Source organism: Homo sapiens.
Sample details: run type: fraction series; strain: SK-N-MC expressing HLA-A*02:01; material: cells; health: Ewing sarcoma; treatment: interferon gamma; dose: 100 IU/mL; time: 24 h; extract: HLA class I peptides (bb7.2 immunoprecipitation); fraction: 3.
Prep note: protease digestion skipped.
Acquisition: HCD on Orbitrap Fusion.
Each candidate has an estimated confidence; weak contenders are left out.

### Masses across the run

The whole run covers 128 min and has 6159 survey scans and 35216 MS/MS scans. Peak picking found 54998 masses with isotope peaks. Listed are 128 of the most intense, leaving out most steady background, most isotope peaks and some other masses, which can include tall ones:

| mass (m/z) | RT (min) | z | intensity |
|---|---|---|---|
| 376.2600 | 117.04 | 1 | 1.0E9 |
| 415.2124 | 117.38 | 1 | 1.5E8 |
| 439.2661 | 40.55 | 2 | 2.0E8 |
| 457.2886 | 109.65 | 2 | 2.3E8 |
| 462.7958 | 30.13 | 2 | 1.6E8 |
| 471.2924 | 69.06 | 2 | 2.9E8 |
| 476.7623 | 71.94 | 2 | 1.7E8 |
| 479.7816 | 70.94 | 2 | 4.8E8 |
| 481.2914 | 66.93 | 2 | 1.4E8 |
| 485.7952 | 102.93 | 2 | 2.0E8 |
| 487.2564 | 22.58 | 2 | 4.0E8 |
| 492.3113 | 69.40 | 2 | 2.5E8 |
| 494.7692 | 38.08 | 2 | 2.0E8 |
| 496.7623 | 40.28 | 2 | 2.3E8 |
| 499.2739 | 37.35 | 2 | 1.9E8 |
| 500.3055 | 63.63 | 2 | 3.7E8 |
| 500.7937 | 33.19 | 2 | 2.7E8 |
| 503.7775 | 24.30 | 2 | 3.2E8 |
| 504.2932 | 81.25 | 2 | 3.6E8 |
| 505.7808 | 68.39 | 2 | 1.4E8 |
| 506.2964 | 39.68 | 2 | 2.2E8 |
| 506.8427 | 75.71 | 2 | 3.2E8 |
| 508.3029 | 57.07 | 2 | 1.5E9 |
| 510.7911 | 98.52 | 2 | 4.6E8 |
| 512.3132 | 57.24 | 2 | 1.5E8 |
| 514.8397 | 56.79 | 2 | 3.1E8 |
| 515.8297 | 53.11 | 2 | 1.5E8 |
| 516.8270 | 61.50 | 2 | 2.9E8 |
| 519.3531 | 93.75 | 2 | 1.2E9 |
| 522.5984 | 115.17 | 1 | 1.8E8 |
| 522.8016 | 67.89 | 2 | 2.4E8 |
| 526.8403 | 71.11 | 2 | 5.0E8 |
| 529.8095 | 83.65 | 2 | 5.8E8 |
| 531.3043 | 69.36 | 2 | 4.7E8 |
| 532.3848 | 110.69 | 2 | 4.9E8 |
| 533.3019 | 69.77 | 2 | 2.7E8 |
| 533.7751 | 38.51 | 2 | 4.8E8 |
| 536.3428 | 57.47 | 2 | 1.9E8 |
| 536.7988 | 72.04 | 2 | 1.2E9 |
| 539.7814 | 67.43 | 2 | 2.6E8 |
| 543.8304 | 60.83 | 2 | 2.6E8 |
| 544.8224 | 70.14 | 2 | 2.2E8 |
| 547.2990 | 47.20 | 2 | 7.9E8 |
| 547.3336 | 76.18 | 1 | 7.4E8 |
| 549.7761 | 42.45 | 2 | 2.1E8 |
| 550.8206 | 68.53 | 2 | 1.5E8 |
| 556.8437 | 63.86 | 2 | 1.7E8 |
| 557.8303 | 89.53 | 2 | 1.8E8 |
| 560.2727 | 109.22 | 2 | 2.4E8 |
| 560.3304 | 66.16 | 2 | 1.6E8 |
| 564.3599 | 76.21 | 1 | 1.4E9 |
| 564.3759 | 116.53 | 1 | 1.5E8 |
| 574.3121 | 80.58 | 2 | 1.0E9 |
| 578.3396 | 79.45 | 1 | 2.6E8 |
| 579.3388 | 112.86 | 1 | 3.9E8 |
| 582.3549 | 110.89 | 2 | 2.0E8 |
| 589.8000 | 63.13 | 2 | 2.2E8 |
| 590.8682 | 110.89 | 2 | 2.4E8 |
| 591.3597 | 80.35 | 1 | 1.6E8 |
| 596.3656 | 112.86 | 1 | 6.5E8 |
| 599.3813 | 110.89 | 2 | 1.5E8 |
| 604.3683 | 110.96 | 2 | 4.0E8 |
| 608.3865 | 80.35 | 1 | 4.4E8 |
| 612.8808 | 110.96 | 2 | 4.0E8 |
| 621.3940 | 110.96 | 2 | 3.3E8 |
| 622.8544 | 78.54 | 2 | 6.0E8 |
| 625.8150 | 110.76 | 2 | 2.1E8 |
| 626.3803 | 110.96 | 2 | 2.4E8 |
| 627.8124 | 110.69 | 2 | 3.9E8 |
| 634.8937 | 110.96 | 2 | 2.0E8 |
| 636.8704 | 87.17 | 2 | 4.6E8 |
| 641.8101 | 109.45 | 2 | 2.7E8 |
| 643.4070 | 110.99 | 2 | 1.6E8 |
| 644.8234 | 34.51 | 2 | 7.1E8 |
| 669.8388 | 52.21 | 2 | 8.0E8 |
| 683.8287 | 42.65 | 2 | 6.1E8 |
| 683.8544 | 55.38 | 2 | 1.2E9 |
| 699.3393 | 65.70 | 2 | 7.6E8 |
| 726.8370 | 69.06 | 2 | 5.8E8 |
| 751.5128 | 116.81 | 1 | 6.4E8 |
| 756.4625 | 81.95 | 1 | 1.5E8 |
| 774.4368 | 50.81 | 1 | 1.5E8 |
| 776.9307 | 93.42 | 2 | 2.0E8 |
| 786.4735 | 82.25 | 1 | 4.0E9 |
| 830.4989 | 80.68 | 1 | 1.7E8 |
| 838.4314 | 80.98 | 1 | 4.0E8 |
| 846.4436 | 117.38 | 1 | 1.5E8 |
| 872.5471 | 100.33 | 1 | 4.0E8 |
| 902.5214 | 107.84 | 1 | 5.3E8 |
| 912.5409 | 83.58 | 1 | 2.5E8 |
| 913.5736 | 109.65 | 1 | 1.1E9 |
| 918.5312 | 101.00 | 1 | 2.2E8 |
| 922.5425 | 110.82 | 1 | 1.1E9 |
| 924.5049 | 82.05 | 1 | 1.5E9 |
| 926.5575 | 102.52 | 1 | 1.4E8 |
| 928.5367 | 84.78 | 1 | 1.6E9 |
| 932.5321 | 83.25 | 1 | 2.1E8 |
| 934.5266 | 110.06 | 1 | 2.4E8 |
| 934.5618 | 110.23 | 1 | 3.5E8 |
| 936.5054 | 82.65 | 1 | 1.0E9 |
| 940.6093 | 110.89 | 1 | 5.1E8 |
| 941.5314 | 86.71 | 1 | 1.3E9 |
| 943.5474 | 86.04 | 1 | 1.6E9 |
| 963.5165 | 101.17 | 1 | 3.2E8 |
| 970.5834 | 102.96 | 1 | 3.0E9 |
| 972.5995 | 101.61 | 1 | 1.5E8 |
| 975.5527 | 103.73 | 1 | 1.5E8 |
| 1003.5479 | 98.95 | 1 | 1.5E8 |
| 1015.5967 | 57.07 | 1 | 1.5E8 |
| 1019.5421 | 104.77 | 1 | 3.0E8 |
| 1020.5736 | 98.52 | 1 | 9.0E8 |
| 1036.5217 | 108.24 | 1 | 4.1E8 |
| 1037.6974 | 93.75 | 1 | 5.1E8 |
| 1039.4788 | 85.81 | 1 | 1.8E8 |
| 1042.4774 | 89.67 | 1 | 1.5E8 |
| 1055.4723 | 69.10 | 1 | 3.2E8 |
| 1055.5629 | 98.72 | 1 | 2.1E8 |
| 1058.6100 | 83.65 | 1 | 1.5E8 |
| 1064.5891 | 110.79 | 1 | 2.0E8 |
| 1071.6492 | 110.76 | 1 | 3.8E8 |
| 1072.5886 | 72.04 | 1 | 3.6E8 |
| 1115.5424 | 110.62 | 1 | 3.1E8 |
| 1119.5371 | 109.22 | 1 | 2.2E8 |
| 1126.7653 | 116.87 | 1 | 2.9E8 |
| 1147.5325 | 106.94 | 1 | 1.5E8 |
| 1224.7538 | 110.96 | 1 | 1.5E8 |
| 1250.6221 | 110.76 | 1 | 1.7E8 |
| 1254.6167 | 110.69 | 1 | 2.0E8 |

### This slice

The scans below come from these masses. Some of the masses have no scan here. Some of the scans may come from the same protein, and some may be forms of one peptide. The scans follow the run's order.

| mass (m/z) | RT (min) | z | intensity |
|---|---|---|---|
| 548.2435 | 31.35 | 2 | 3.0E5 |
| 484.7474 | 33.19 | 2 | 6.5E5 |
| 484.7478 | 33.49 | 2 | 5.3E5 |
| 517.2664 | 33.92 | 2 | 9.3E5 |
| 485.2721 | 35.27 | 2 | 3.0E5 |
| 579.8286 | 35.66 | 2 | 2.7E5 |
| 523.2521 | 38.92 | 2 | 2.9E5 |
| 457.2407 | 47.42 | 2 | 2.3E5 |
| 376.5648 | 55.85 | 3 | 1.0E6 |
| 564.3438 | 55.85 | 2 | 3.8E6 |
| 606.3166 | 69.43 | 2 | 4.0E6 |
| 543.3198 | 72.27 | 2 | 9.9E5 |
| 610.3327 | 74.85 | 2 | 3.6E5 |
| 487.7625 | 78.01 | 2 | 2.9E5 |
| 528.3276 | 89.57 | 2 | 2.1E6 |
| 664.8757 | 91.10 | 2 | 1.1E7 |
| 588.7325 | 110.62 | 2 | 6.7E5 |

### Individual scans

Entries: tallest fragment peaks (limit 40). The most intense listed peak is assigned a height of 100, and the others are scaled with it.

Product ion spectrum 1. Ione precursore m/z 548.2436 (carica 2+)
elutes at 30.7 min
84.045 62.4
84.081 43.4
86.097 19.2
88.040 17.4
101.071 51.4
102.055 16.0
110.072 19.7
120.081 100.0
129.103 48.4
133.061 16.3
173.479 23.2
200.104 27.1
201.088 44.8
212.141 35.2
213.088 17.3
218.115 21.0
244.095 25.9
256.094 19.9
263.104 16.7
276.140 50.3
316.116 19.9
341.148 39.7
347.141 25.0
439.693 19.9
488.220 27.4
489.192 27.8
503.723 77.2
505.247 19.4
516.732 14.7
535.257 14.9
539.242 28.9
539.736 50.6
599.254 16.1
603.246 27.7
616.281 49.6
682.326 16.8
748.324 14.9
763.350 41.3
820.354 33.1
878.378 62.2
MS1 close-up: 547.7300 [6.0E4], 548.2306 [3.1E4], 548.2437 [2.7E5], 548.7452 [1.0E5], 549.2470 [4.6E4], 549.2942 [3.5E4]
Putative peptide: KM(+15.99)PDQFDQA (confidence 99%)
Protein: Unconventional myosin-X (MYO10, Q9HD67)
Peak assignments: y2 (218.115) | y7 (820.354) | b2 (276.140) | b4 (488.220) | b5 (616.281) | b6 (763.350) | b7 (878.378) | b7(2+) (439.693) | b8(2+) (503.723) | y2-H2O (200.104) | y2-NH3 (201.088) | y3-NH3 (316.116) | b2-CH4SO (212.141) | b5-NH3 (599.254) | precursor-H2O(2+) (539.242) | precursor-NH3(2+) (539.736) | internal PD (213.088) | internal DQ (244.095) | internal FD (263.104) | internal PDQ (341.148) | internal PDQFD (603.246) | Imm-Q-NH3 (84.045) | Imm-K-NH3 (84.081) | Imm-D (88.040) | Imm-Q (101.071) | Imm-F (120.081)

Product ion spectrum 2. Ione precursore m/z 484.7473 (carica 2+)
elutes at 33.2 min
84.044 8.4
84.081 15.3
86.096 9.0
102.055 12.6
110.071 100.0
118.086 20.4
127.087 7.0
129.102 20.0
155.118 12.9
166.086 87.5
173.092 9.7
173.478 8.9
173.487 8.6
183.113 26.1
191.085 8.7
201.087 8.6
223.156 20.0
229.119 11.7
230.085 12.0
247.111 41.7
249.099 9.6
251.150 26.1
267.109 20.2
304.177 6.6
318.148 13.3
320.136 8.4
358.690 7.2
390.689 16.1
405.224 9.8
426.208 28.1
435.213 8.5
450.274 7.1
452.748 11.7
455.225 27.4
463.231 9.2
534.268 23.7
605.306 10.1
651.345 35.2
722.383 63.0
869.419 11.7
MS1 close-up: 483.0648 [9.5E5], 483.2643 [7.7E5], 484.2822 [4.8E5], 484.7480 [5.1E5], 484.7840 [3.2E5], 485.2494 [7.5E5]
Putative peptide: VM(+15.99)APVHEAV (confidence 99%)
Protein: THO complex subunit 2 (THOC2, Q8NI27)
Peak assignments: y1 (118.086) | y4 (455.225) | y6 (651.345) | y7 (722.383) | y8 (869.419) | y8(2+) (435.213) | b2 (247.111) | b3 (318.148) | b7(2+) (390.689) | b8(2+) (426.208) | b2-CH4SO (183.113) | b5-CH4SO (450.274) | precursor-CH4SO(2+) (452.748) | internal EA-CO (173.092) | internal EA (201.087) | internal HE-H2O (249.099) | internal HE (267.109) | internal APVH (405.224) | internal PVHE (463.231) | internal PVHEA (534.268) | Imm-E-H2O (84.044) | Imm-E (102.055) | Imm-H (110.071)

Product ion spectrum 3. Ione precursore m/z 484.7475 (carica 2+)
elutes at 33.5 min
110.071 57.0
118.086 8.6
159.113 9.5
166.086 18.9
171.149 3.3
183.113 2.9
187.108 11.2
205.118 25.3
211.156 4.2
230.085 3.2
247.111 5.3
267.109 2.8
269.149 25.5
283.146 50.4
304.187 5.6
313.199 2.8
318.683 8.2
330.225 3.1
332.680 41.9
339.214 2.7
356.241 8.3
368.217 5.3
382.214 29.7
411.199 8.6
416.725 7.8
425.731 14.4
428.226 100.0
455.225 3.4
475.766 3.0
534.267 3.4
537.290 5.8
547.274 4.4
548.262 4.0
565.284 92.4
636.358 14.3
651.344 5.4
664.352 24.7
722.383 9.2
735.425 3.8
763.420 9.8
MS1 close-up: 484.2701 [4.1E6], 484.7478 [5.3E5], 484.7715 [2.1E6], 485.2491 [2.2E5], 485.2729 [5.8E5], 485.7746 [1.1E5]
The same precursor as scan 2 and at about the same time. Shared peaks include that scan's b2, y1, y4, y6 and y7.
Putative peptide: VM(+15.99)APVHEAV (confidence 90%)
Protein: THO complex subunit 2 (THOC2, Q8NI27)
Peak assignments: y1 (118.086) | y4 (455.225) | y6 (651.344) | y7 (722.383) | b2 (247.111) | b2-CH4SO (183.113) | Imm-H (110.071)
Likely interfering peptide: RVGDHVVSV, 2+, precursor 484.27. Ions: y2 (205.118) | y3 (304.187) | b3 (313.199) | b4 (428.226) | b5 (565.284) | b6 (664.352) | b7 (763.420)

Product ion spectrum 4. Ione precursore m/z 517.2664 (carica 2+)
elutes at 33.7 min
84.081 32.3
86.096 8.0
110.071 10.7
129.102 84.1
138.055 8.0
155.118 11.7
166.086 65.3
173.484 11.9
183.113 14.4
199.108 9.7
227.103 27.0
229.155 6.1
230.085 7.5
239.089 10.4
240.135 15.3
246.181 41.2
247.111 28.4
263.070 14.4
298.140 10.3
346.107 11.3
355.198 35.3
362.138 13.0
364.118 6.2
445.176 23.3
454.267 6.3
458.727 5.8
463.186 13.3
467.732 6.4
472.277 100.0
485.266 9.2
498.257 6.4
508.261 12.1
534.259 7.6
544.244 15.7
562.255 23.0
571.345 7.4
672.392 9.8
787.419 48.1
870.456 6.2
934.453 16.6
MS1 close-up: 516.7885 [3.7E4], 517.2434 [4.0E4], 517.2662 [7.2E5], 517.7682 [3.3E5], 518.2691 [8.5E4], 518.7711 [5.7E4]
Putative peptide: VM(+15.99)DTVPEKV (confidence 99%)
Protein: Sentrin-specific protease 3 (SENP3, Q9H4L4)
Peak assignments: y2 (246.181) | y4 (472.277) | y5 (571.345) | y6 (672.392) | y7 (787.419) | y8 (934.453) | y8(2+) (467.732) | b2 (247.111) | b3 (362.138) | b4 (463.186) | b5 (562.255) | b8(2+) (458.727) | y2-NH3 (229.155) | y4-H2O (454.267) | y8-CH4SO (870.456) | b2-CH4SO (183.113) | b3-CH4SO (298.140) | b4-H2O (445.176) | b5-CH4SO (498.257) | b5-H2O (544.244) | a5 (534.259) | precursor-CH4SO(2+) (485.266) | precursor-H2O(2+) (508.261) | internal PE-CO (199.108) | internal PE (227.103) | internal M(+15.99)D (263.070) | internal M(+15.99)DT-H2O (346.107) | internal PEK (355.198) | internal M(+15.99)DT (364.118) | Imm-K-NH3 (84.081)

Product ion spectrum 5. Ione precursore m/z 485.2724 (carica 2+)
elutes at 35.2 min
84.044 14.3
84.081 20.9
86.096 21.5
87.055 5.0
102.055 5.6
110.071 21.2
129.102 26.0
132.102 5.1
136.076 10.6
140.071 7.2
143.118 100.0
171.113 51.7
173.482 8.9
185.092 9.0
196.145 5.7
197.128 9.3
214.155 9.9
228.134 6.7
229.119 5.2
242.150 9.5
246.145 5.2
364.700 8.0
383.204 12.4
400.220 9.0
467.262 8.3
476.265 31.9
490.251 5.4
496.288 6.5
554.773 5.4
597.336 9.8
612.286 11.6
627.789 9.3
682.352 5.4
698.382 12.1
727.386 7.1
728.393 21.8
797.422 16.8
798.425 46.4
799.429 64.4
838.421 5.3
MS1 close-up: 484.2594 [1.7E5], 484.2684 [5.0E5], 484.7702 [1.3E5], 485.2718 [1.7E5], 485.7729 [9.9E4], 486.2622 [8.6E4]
Putative peptide: AVTTTLHQV (confidence 99%)
Protein: Anaphase-promoting complex subunit 2 (ANAPC2, Q9UJX6)
Peak assignments: y2 (246.145) | y3 (383.204) | y4 (496.288) | y5 (597.336) | y6 (698.382) | y7 (799.429) | y7(2+) (400.220) | b2 (171.113) | y2-H2O (228.134) | y2-NH3 (229.119) | a2 (143.118) | precursor-H2O(2+) (476.265) | Imm-Q-NH3 (84.044) | Imm-L/I (86.096) | Imm-H (110.071)

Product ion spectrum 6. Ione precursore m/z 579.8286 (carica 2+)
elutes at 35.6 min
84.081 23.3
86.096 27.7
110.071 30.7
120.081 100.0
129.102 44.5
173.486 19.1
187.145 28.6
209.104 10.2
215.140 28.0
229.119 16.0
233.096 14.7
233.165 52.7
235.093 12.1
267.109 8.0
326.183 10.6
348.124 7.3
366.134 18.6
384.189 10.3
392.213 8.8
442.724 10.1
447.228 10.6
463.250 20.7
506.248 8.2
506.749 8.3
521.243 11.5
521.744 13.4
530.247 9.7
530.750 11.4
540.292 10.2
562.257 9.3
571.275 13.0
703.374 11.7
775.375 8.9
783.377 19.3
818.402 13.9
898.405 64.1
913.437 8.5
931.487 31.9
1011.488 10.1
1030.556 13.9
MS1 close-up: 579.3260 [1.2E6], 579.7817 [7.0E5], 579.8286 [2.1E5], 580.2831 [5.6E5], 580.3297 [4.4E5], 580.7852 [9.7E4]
Putative peptide: KVIDLTRNEA (confidence 90%)
Protein: ATP-dependent RNA helicase DDX24 (DDX24, Q9GZR7)
Peak assignments: y6 (703.374) | y7 (818.402) | y8 (931.487) | y9 (1030.556) | Imm-K-NH3 (84.081) | Imm-L/I (86.096)
Likely interfering peptide: FLDNERHEV, 2+, precursor 579.78. Ions: y3 (384.189) | y4 (540.292) | b6 (775.375) | y6 (783.377) | y7 (898.405) | y8 (1011.488)

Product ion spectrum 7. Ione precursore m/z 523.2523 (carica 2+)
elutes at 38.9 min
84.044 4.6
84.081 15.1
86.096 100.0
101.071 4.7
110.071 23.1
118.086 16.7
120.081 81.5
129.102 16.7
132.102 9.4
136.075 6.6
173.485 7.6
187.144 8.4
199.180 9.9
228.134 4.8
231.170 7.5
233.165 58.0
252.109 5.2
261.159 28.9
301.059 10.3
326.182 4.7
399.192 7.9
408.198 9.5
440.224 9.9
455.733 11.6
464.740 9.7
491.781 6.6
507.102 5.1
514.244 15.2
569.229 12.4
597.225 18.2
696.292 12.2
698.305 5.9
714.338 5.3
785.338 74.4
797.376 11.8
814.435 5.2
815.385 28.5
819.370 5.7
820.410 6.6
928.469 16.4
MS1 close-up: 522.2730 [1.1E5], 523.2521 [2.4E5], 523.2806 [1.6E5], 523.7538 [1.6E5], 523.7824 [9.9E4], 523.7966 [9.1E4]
Putative peptide: FLSEEGGHVA (confidence 90%)
Protein: 6-phosphofructo-2-kinase/fructose-2,6-bisphosphatase 4 (PFKFB4, Q16877)
Peak assignments: y3 (326.182) | y5 (440.224) | y7 (698.305) | y8 (785.338) | b2 (261.159) | a2 (233.165) | precursor-H2O(2+) (514.244) | internal GGH (252.109) | Imm-E-H2O (84.044) | Imm-L/I (86.096) | Imm-H (110.071) | Imm-F (120.081)

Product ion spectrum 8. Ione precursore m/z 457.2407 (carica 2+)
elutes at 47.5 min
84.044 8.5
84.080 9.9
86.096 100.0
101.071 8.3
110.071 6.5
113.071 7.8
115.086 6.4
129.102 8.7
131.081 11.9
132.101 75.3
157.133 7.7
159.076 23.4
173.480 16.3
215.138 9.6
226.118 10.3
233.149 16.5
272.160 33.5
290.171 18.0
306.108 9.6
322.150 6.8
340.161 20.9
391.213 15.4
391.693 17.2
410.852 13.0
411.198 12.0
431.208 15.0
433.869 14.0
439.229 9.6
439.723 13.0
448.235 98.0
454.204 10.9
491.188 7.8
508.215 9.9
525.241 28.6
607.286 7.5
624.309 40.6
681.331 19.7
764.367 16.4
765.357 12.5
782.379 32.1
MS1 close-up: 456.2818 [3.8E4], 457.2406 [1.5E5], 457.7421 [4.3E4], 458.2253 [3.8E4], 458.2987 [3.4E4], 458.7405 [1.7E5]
Putative peptide: NPQNAVGTL (confidence 99%)
Protein: Unconventional myosin-X (MYO10, Q9HD67)
Peak assignments: y1 (132.101) | y2 (233.149) | y3 (290.171) | b3 (340.161) | b4 (454.204) | b5 (525.241) | b6 (624.309) | b7 (681.331) | b8 (782.379) | y2-H2O (215.138) | y3-H2O (272.160) | b3-H2O (322.150) | b5-NH3 (508.215) | b6-NH3 (607.286) | b8-H2O (764.367) | b8-NH3 (765.357) | precursor-H2O(2+) (448.235) | internal GT-CO (131.081) | internal GT (159.076) | internal PQ (226.118) | internal PQNA (411.198) | Imm-Q-NH3 (84.044) | Imm-L/I (86.096) | Imm-Q (101.071)

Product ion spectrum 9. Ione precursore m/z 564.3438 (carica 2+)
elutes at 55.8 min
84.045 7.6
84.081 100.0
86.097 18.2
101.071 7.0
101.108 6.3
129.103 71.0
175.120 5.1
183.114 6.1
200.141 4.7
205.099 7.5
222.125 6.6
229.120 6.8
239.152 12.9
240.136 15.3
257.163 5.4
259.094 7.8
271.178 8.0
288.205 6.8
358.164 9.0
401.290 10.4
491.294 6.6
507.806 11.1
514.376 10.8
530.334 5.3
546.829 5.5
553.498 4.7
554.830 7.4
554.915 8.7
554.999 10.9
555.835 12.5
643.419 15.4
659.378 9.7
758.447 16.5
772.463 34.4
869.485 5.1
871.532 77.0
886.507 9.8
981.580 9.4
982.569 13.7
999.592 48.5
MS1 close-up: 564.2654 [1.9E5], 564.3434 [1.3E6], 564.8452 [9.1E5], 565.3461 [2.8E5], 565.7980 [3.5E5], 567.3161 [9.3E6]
Putative peptide: KQVEEILRL (confidence 99%)
Protein: Unconventional myosin-X (MYO10, Q9HD67)
Peak assignments: y2 (288.205) | y3 (401.290) | y4 (514.376) | y5 (643.419) | y6 (772.463) | y7 (871.532) | y8 (999.592) | b2 (257.163) | y2-NH3 (271.178) | y8-H2O (981.580) | y8-NH3 (982.569) | y8-H2O(2+) (491.294) | b2-H2O (239.152) | b2-NH3 (240.136) | a1 (101.108) | precursor-NH3(2+) (555.835) | internal VE (229.120) | internal EE (259.094) | internal VEE (358.164) | Imm-E-H2O (84.045) | Imm-K-NH3 (84.081) | Imm-L/I (86.097) | Imm-Q (101.071)

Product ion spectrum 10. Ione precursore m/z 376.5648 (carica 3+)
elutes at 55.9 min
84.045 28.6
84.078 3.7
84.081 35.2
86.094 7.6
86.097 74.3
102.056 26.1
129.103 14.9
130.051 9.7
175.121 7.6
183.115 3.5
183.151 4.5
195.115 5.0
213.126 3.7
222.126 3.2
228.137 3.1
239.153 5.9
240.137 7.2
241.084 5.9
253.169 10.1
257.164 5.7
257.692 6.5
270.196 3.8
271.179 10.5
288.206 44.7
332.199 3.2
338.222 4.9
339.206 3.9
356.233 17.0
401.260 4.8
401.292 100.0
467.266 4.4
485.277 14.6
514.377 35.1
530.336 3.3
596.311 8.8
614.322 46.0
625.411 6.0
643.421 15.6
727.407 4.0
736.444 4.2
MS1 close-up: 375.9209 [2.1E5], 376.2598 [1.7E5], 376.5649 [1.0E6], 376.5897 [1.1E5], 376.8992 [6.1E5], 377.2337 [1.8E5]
Same neutral mass as scan 9, at another charge and at about the same time. The peaks in common include that scan's b2, y2, y3, y4 and y5.
Putative peptide: KQVEEILRL (confidence 99%)
Protein: Unconventional myosin-X (MYO10, Q9HD67)
Peak assignments: y2 (288.206) | y3 (401.292) | y4 (514.377) | y4(2+) (257.692) | y5 (643.421) | b2 (257.164) | b3 (356.233) | b4 (485.277) | b5 (614.322) | b6 (727.407) | y2-H2O (270.196) | y2-NH3 (271.179) | y5-H2O (625.411) | b2-H2O (239.153) | b2-NH3 (240.137) | b3-H2O (338.222) | b3-NH3 (339.206) | b4-H2O (467.266) | b5-H2O (596.311) | internal QV (228.137) | Imm-E-H2O (84.045) | Imm-K-NH3 (84.081) | Imm-L/I (86.097) | Imm-E (102.056)

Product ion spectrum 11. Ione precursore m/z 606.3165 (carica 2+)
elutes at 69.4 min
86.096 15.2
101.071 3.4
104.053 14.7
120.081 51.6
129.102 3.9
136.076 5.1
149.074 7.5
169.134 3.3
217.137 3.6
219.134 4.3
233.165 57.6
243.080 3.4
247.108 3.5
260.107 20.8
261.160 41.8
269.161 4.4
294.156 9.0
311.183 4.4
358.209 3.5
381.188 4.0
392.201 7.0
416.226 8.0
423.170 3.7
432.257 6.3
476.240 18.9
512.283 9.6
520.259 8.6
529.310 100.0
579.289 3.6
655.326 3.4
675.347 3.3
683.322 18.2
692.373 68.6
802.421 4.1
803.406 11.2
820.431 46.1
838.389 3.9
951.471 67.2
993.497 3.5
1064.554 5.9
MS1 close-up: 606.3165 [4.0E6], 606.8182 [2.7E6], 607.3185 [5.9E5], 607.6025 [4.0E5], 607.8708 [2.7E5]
Putative peptide: FLMQYPGRSL (confidence 99%)
Protein: ATP-dependent RNA helicase DDX24 (DDX24, Q9GZR7)
Peak assignments: y2 (219.134) | y4 (432.257) | y5 (529.310) | y6 (692.373) | y7 (820.431) | y8 (951.471) | y8(2+) (476.240) | y9 (1064.554) | b2 (261.160) | b3 (392.201) | b4 (520.259) | b5 (683.322) | b8 (993.497) | y3-NH3 (358.209) | y5-NH3 (512.283) | y6-NH3 (675.347) | y7-H2O (802.421) | y7-NH3 (803.406) | a2 (233.165) | a5 (655.326) | internal MQ (260.107) | internal PGR (311.183) | internal MQY (423.170) | Imm-L/I (86.096) | Imm-Q (101.071) | Imm-M (104.053) | Imm-F (120.081) | Imm-Y (136.076)

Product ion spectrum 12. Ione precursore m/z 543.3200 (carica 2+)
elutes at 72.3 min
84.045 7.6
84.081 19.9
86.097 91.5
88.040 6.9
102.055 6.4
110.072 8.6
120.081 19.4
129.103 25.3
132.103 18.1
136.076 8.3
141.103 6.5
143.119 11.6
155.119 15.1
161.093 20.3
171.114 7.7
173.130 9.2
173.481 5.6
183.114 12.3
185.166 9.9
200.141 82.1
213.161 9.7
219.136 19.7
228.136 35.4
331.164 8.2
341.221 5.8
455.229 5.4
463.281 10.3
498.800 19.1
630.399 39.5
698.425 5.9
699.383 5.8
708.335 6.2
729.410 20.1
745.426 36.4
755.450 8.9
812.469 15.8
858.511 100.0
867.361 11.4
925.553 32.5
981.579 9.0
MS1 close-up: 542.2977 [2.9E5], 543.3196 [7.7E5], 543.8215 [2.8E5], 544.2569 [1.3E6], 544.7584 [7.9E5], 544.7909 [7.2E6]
Putative peptide: NILDSRLIAA (confidence 99%)
Protein: Chromobox protein homolog 6 (CBX6, O95503)
Peak assignments: y2 (161.093) | y6 (630.399) | y7 (745.426) | y8 (858.511) | b2 (228.136) | b3 (341.221) | b6 (699.383) | b7 (812.469) | b8 (925.553) | b8(2+) (463.281) | b9(2+) (498.800) | a2 (200.141) | Imm-L/I (86.097) | Imm-D (88.040)

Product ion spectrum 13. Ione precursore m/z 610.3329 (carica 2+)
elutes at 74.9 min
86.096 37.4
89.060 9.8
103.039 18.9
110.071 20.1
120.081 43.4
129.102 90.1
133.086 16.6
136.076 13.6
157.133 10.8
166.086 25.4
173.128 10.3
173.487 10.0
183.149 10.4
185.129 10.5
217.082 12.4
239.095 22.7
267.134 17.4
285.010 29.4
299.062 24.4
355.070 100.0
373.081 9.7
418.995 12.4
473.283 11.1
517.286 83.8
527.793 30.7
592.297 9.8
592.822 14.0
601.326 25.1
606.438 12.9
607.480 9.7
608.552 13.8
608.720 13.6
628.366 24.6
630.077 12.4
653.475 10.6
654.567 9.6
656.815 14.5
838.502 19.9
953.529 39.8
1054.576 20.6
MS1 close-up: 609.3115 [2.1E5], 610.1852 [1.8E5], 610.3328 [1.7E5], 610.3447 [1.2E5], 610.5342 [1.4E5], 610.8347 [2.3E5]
Putative peptide: KLIGDTPIDTF (confidence 90%)
Protein: Retinoic acid receptor RXR-beta (RXRB, P28702) (or a close relative)
Peak assignments: y1 (166.086) | y2 (267.134) | y5 (592.297) | b6 (628.366) | b8 (838.502) | b9 (953.529) | b10 (1054.576) | b10(2+) (527.793) | precursor-H2O(2+) (601.326) | Imm-L/I (86.096) | Imm-F (120.081)

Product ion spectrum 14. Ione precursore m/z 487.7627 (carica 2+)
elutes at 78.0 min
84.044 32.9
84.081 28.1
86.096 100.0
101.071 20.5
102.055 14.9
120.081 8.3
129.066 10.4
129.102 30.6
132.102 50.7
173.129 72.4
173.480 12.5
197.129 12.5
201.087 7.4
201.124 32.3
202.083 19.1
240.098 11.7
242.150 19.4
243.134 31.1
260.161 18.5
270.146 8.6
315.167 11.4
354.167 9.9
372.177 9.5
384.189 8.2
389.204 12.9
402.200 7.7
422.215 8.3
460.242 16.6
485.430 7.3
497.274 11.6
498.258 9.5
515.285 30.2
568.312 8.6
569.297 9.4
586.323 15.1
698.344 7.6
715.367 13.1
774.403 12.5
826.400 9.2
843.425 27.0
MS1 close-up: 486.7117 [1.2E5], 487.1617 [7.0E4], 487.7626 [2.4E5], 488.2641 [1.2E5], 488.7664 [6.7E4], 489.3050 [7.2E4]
Putative peptide: SLSNLAEQL (confidence 99%)
Protein: AFG2-interacting ribosome maturation factor (AIRIM, Q9NX04)
Peak assignments: y1 (132.102) | y2 (260.161) | y3 (389.204) | y4 (460.242) | y7 (774.403) | b2 (201.124) | b4 (402.200) | b5 (515.285) | b6 (586.323) | b7 (715.367) | b8 (843.425) | y2-H2O (242.150) | y2-NH3 (243.134) | y3-NH3 (372.177) | b3-H2O (270.146) | b4-H2O (384.189) | b5-H2O (497.274) | b5-NH3 (498.258) | b6-H2O (568.312) | b6-NH3 (569.297) | b7-NH3 (698.344) | b8-NH3 (826.400) | a2 (173.129) | internal AE (201.087) | internal SN (202.083) | internal LSN (315.167) | Imm-E-H2O (84.044) | Imm-L/I (86.096) | Imm-Q (101.071) | Imm-E (102.055)

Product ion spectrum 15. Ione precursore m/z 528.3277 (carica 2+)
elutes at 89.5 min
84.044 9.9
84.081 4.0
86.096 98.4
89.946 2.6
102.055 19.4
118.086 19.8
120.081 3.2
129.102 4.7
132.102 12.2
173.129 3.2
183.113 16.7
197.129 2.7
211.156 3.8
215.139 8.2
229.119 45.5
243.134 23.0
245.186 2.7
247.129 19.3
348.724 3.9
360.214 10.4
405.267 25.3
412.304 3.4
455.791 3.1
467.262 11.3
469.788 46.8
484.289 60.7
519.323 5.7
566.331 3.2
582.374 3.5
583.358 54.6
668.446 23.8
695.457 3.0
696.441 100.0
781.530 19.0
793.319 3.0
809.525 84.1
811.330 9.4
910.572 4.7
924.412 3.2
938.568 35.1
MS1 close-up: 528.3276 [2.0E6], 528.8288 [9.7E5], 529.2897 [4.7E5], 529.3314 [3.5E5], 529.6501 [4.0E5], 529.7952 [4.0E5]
Putative peptide: RVLDVILEV (confidence 99%)
Protein: THO complex subunit 2 (THOC2, Q8NI27)
Peak assignments: y1 (118.086) | y2 (247.129) | y3 (360.214) | b4 (484.289) | b5 (583.358) | b6 (696.441) | b6(2+) (348.724) | b7 (809.525) | b7(2+) (405.267) | b8 (938.568) | b8(2+) (469.788) | y2-H2O (229.119) | b4-NH3 (467.262) | b5-NH3 (566.331) | a6 (668.446) | a7 (781.530) | a8 (910.572) | precursor-H2O(2+) (519.323) | internal LE-CO (215.139) | internal LE (243.134) | Imm-E-H2O (84.044) | Imm-L/I (86.096) | Imm-E (102.055)

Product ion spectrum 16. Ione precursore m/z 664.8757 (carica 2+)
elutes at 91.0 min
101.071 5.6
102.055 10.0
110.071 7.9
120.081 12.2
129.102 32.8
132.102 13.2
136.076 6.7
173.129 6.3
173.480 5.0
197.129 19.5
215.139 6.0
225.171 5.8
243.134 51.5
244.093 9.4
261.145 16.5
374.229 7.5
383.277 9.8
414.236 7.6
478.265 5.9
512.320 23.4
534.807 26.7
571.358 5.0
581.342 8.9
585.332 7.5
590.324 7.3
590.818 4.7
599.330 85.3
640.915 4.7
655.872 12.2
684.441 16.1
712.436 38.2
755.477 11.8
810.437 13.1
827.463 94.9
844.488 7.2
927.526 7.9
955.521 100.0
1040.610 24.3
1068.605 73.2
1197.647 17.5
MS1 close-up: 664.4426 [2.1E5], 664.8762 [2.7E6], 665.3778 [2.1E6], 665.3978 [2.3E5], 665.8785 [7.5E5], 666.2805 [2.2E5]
Putative peptide: RLLESLDQLEL (confidence 99%)
Protein: BAG family molecular chaperone regulator 2 (BAG2, O95816)
Peak assignments: y1 (132.102) | y2 (261.145) | y3 (374.229) | b3 (383.277) | b4 (512.320) | b6 (712.436) | b7 (827.463) | b7(2+) (414.236) | b8 (955.521) | b8(2+) (478.265) | b9 (1068.605) | b9(2+) (534.807) | b10 (1197.647) | b10(2+) (599.330) | y2-H2O (243.134) | b5-H2O (581.342) | b7-NH3 (810.437) | b10-H2O(2+) (590.324) | b10-NH3(2+) (590.818) | a6 (684.441) | a8 (927.526) | a9 (1040.610) | precursor-H2O(2+) (655.872) | internal DQ (244.093) | Imm-Q (101.071) | Imm-E (102.055)

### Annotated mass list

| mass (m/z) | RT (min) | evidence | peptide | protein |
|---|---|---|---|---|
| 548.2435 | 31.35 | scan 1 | KM(+15.99)PDQFDQA | MYO10 |
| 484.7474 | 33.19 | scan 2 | VM(+15.99)APVHEAV | THOC2 |
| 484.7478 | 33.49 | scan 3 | VM(+15.99)APVHEAV | THOC2 |
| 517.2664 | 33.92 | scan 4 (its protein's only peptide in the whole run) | VM(+15.99)DTVPEKV | SENP3 (rests on one peptide) |
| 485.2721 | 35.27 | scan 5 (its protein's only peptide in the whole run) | AVTTTLHQV | ANAPC2 (rests on one peptide) |
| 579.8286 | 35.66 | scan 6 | KVIDLTRNEA | DDX24 |
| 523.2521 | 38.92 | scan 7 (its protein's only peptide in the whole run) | FLSEEGGHVA | PFKFB4 (rests on one peptide) |
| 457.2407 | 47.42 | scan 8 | NPQNAVGTL | MYO10 |
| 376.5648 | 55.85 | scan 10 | KQVEEILRL | MYO10 |
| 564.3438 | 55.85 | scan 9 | KQVEEILRL | MYO10 |
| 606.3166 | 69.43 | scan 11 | FLMQYPGRSL | DDX24 |
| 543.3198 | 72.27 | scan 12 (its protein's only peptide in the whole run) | NILDSRLIAA | CBX6 (rests on one peptide) |
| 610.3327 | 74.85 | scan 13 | KLIGDTPIDTF | RXRB (or a close relative) |
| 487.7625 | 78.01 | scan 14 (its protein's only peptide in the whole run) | SLSNLAEQL | AIRIM (rests on one peptide) |
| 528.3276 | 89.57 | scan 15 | RVLDVILEV | THOC2 |
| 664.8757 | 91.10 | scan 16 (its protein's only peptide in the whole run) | RLLESLDQLEL | BAG2 (rests on one peptide) |
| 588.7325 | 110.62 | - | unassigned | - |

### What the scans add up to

- Scans 1, 8, 9 and 10: 3 peptides of Unconventional myosin-X (MYO10, Q9HD67). These scans cover residues 643-651, 885-893 and 1325-1333 of its 2058 residues.
- Scans 2, 3 and 15: 2 peptides of THO complex subunit 2 (THOC2, Q8NI27). These scans cover residues 209-217 and 856-864 of its 1593 residues.
- Scans 6 and 11: 2 peptides of ATP-dependent RNA helicase DDX24 (DDX24, Q9GZR7). These scans cover residues 549-558 and 582-591 of its 859 residues.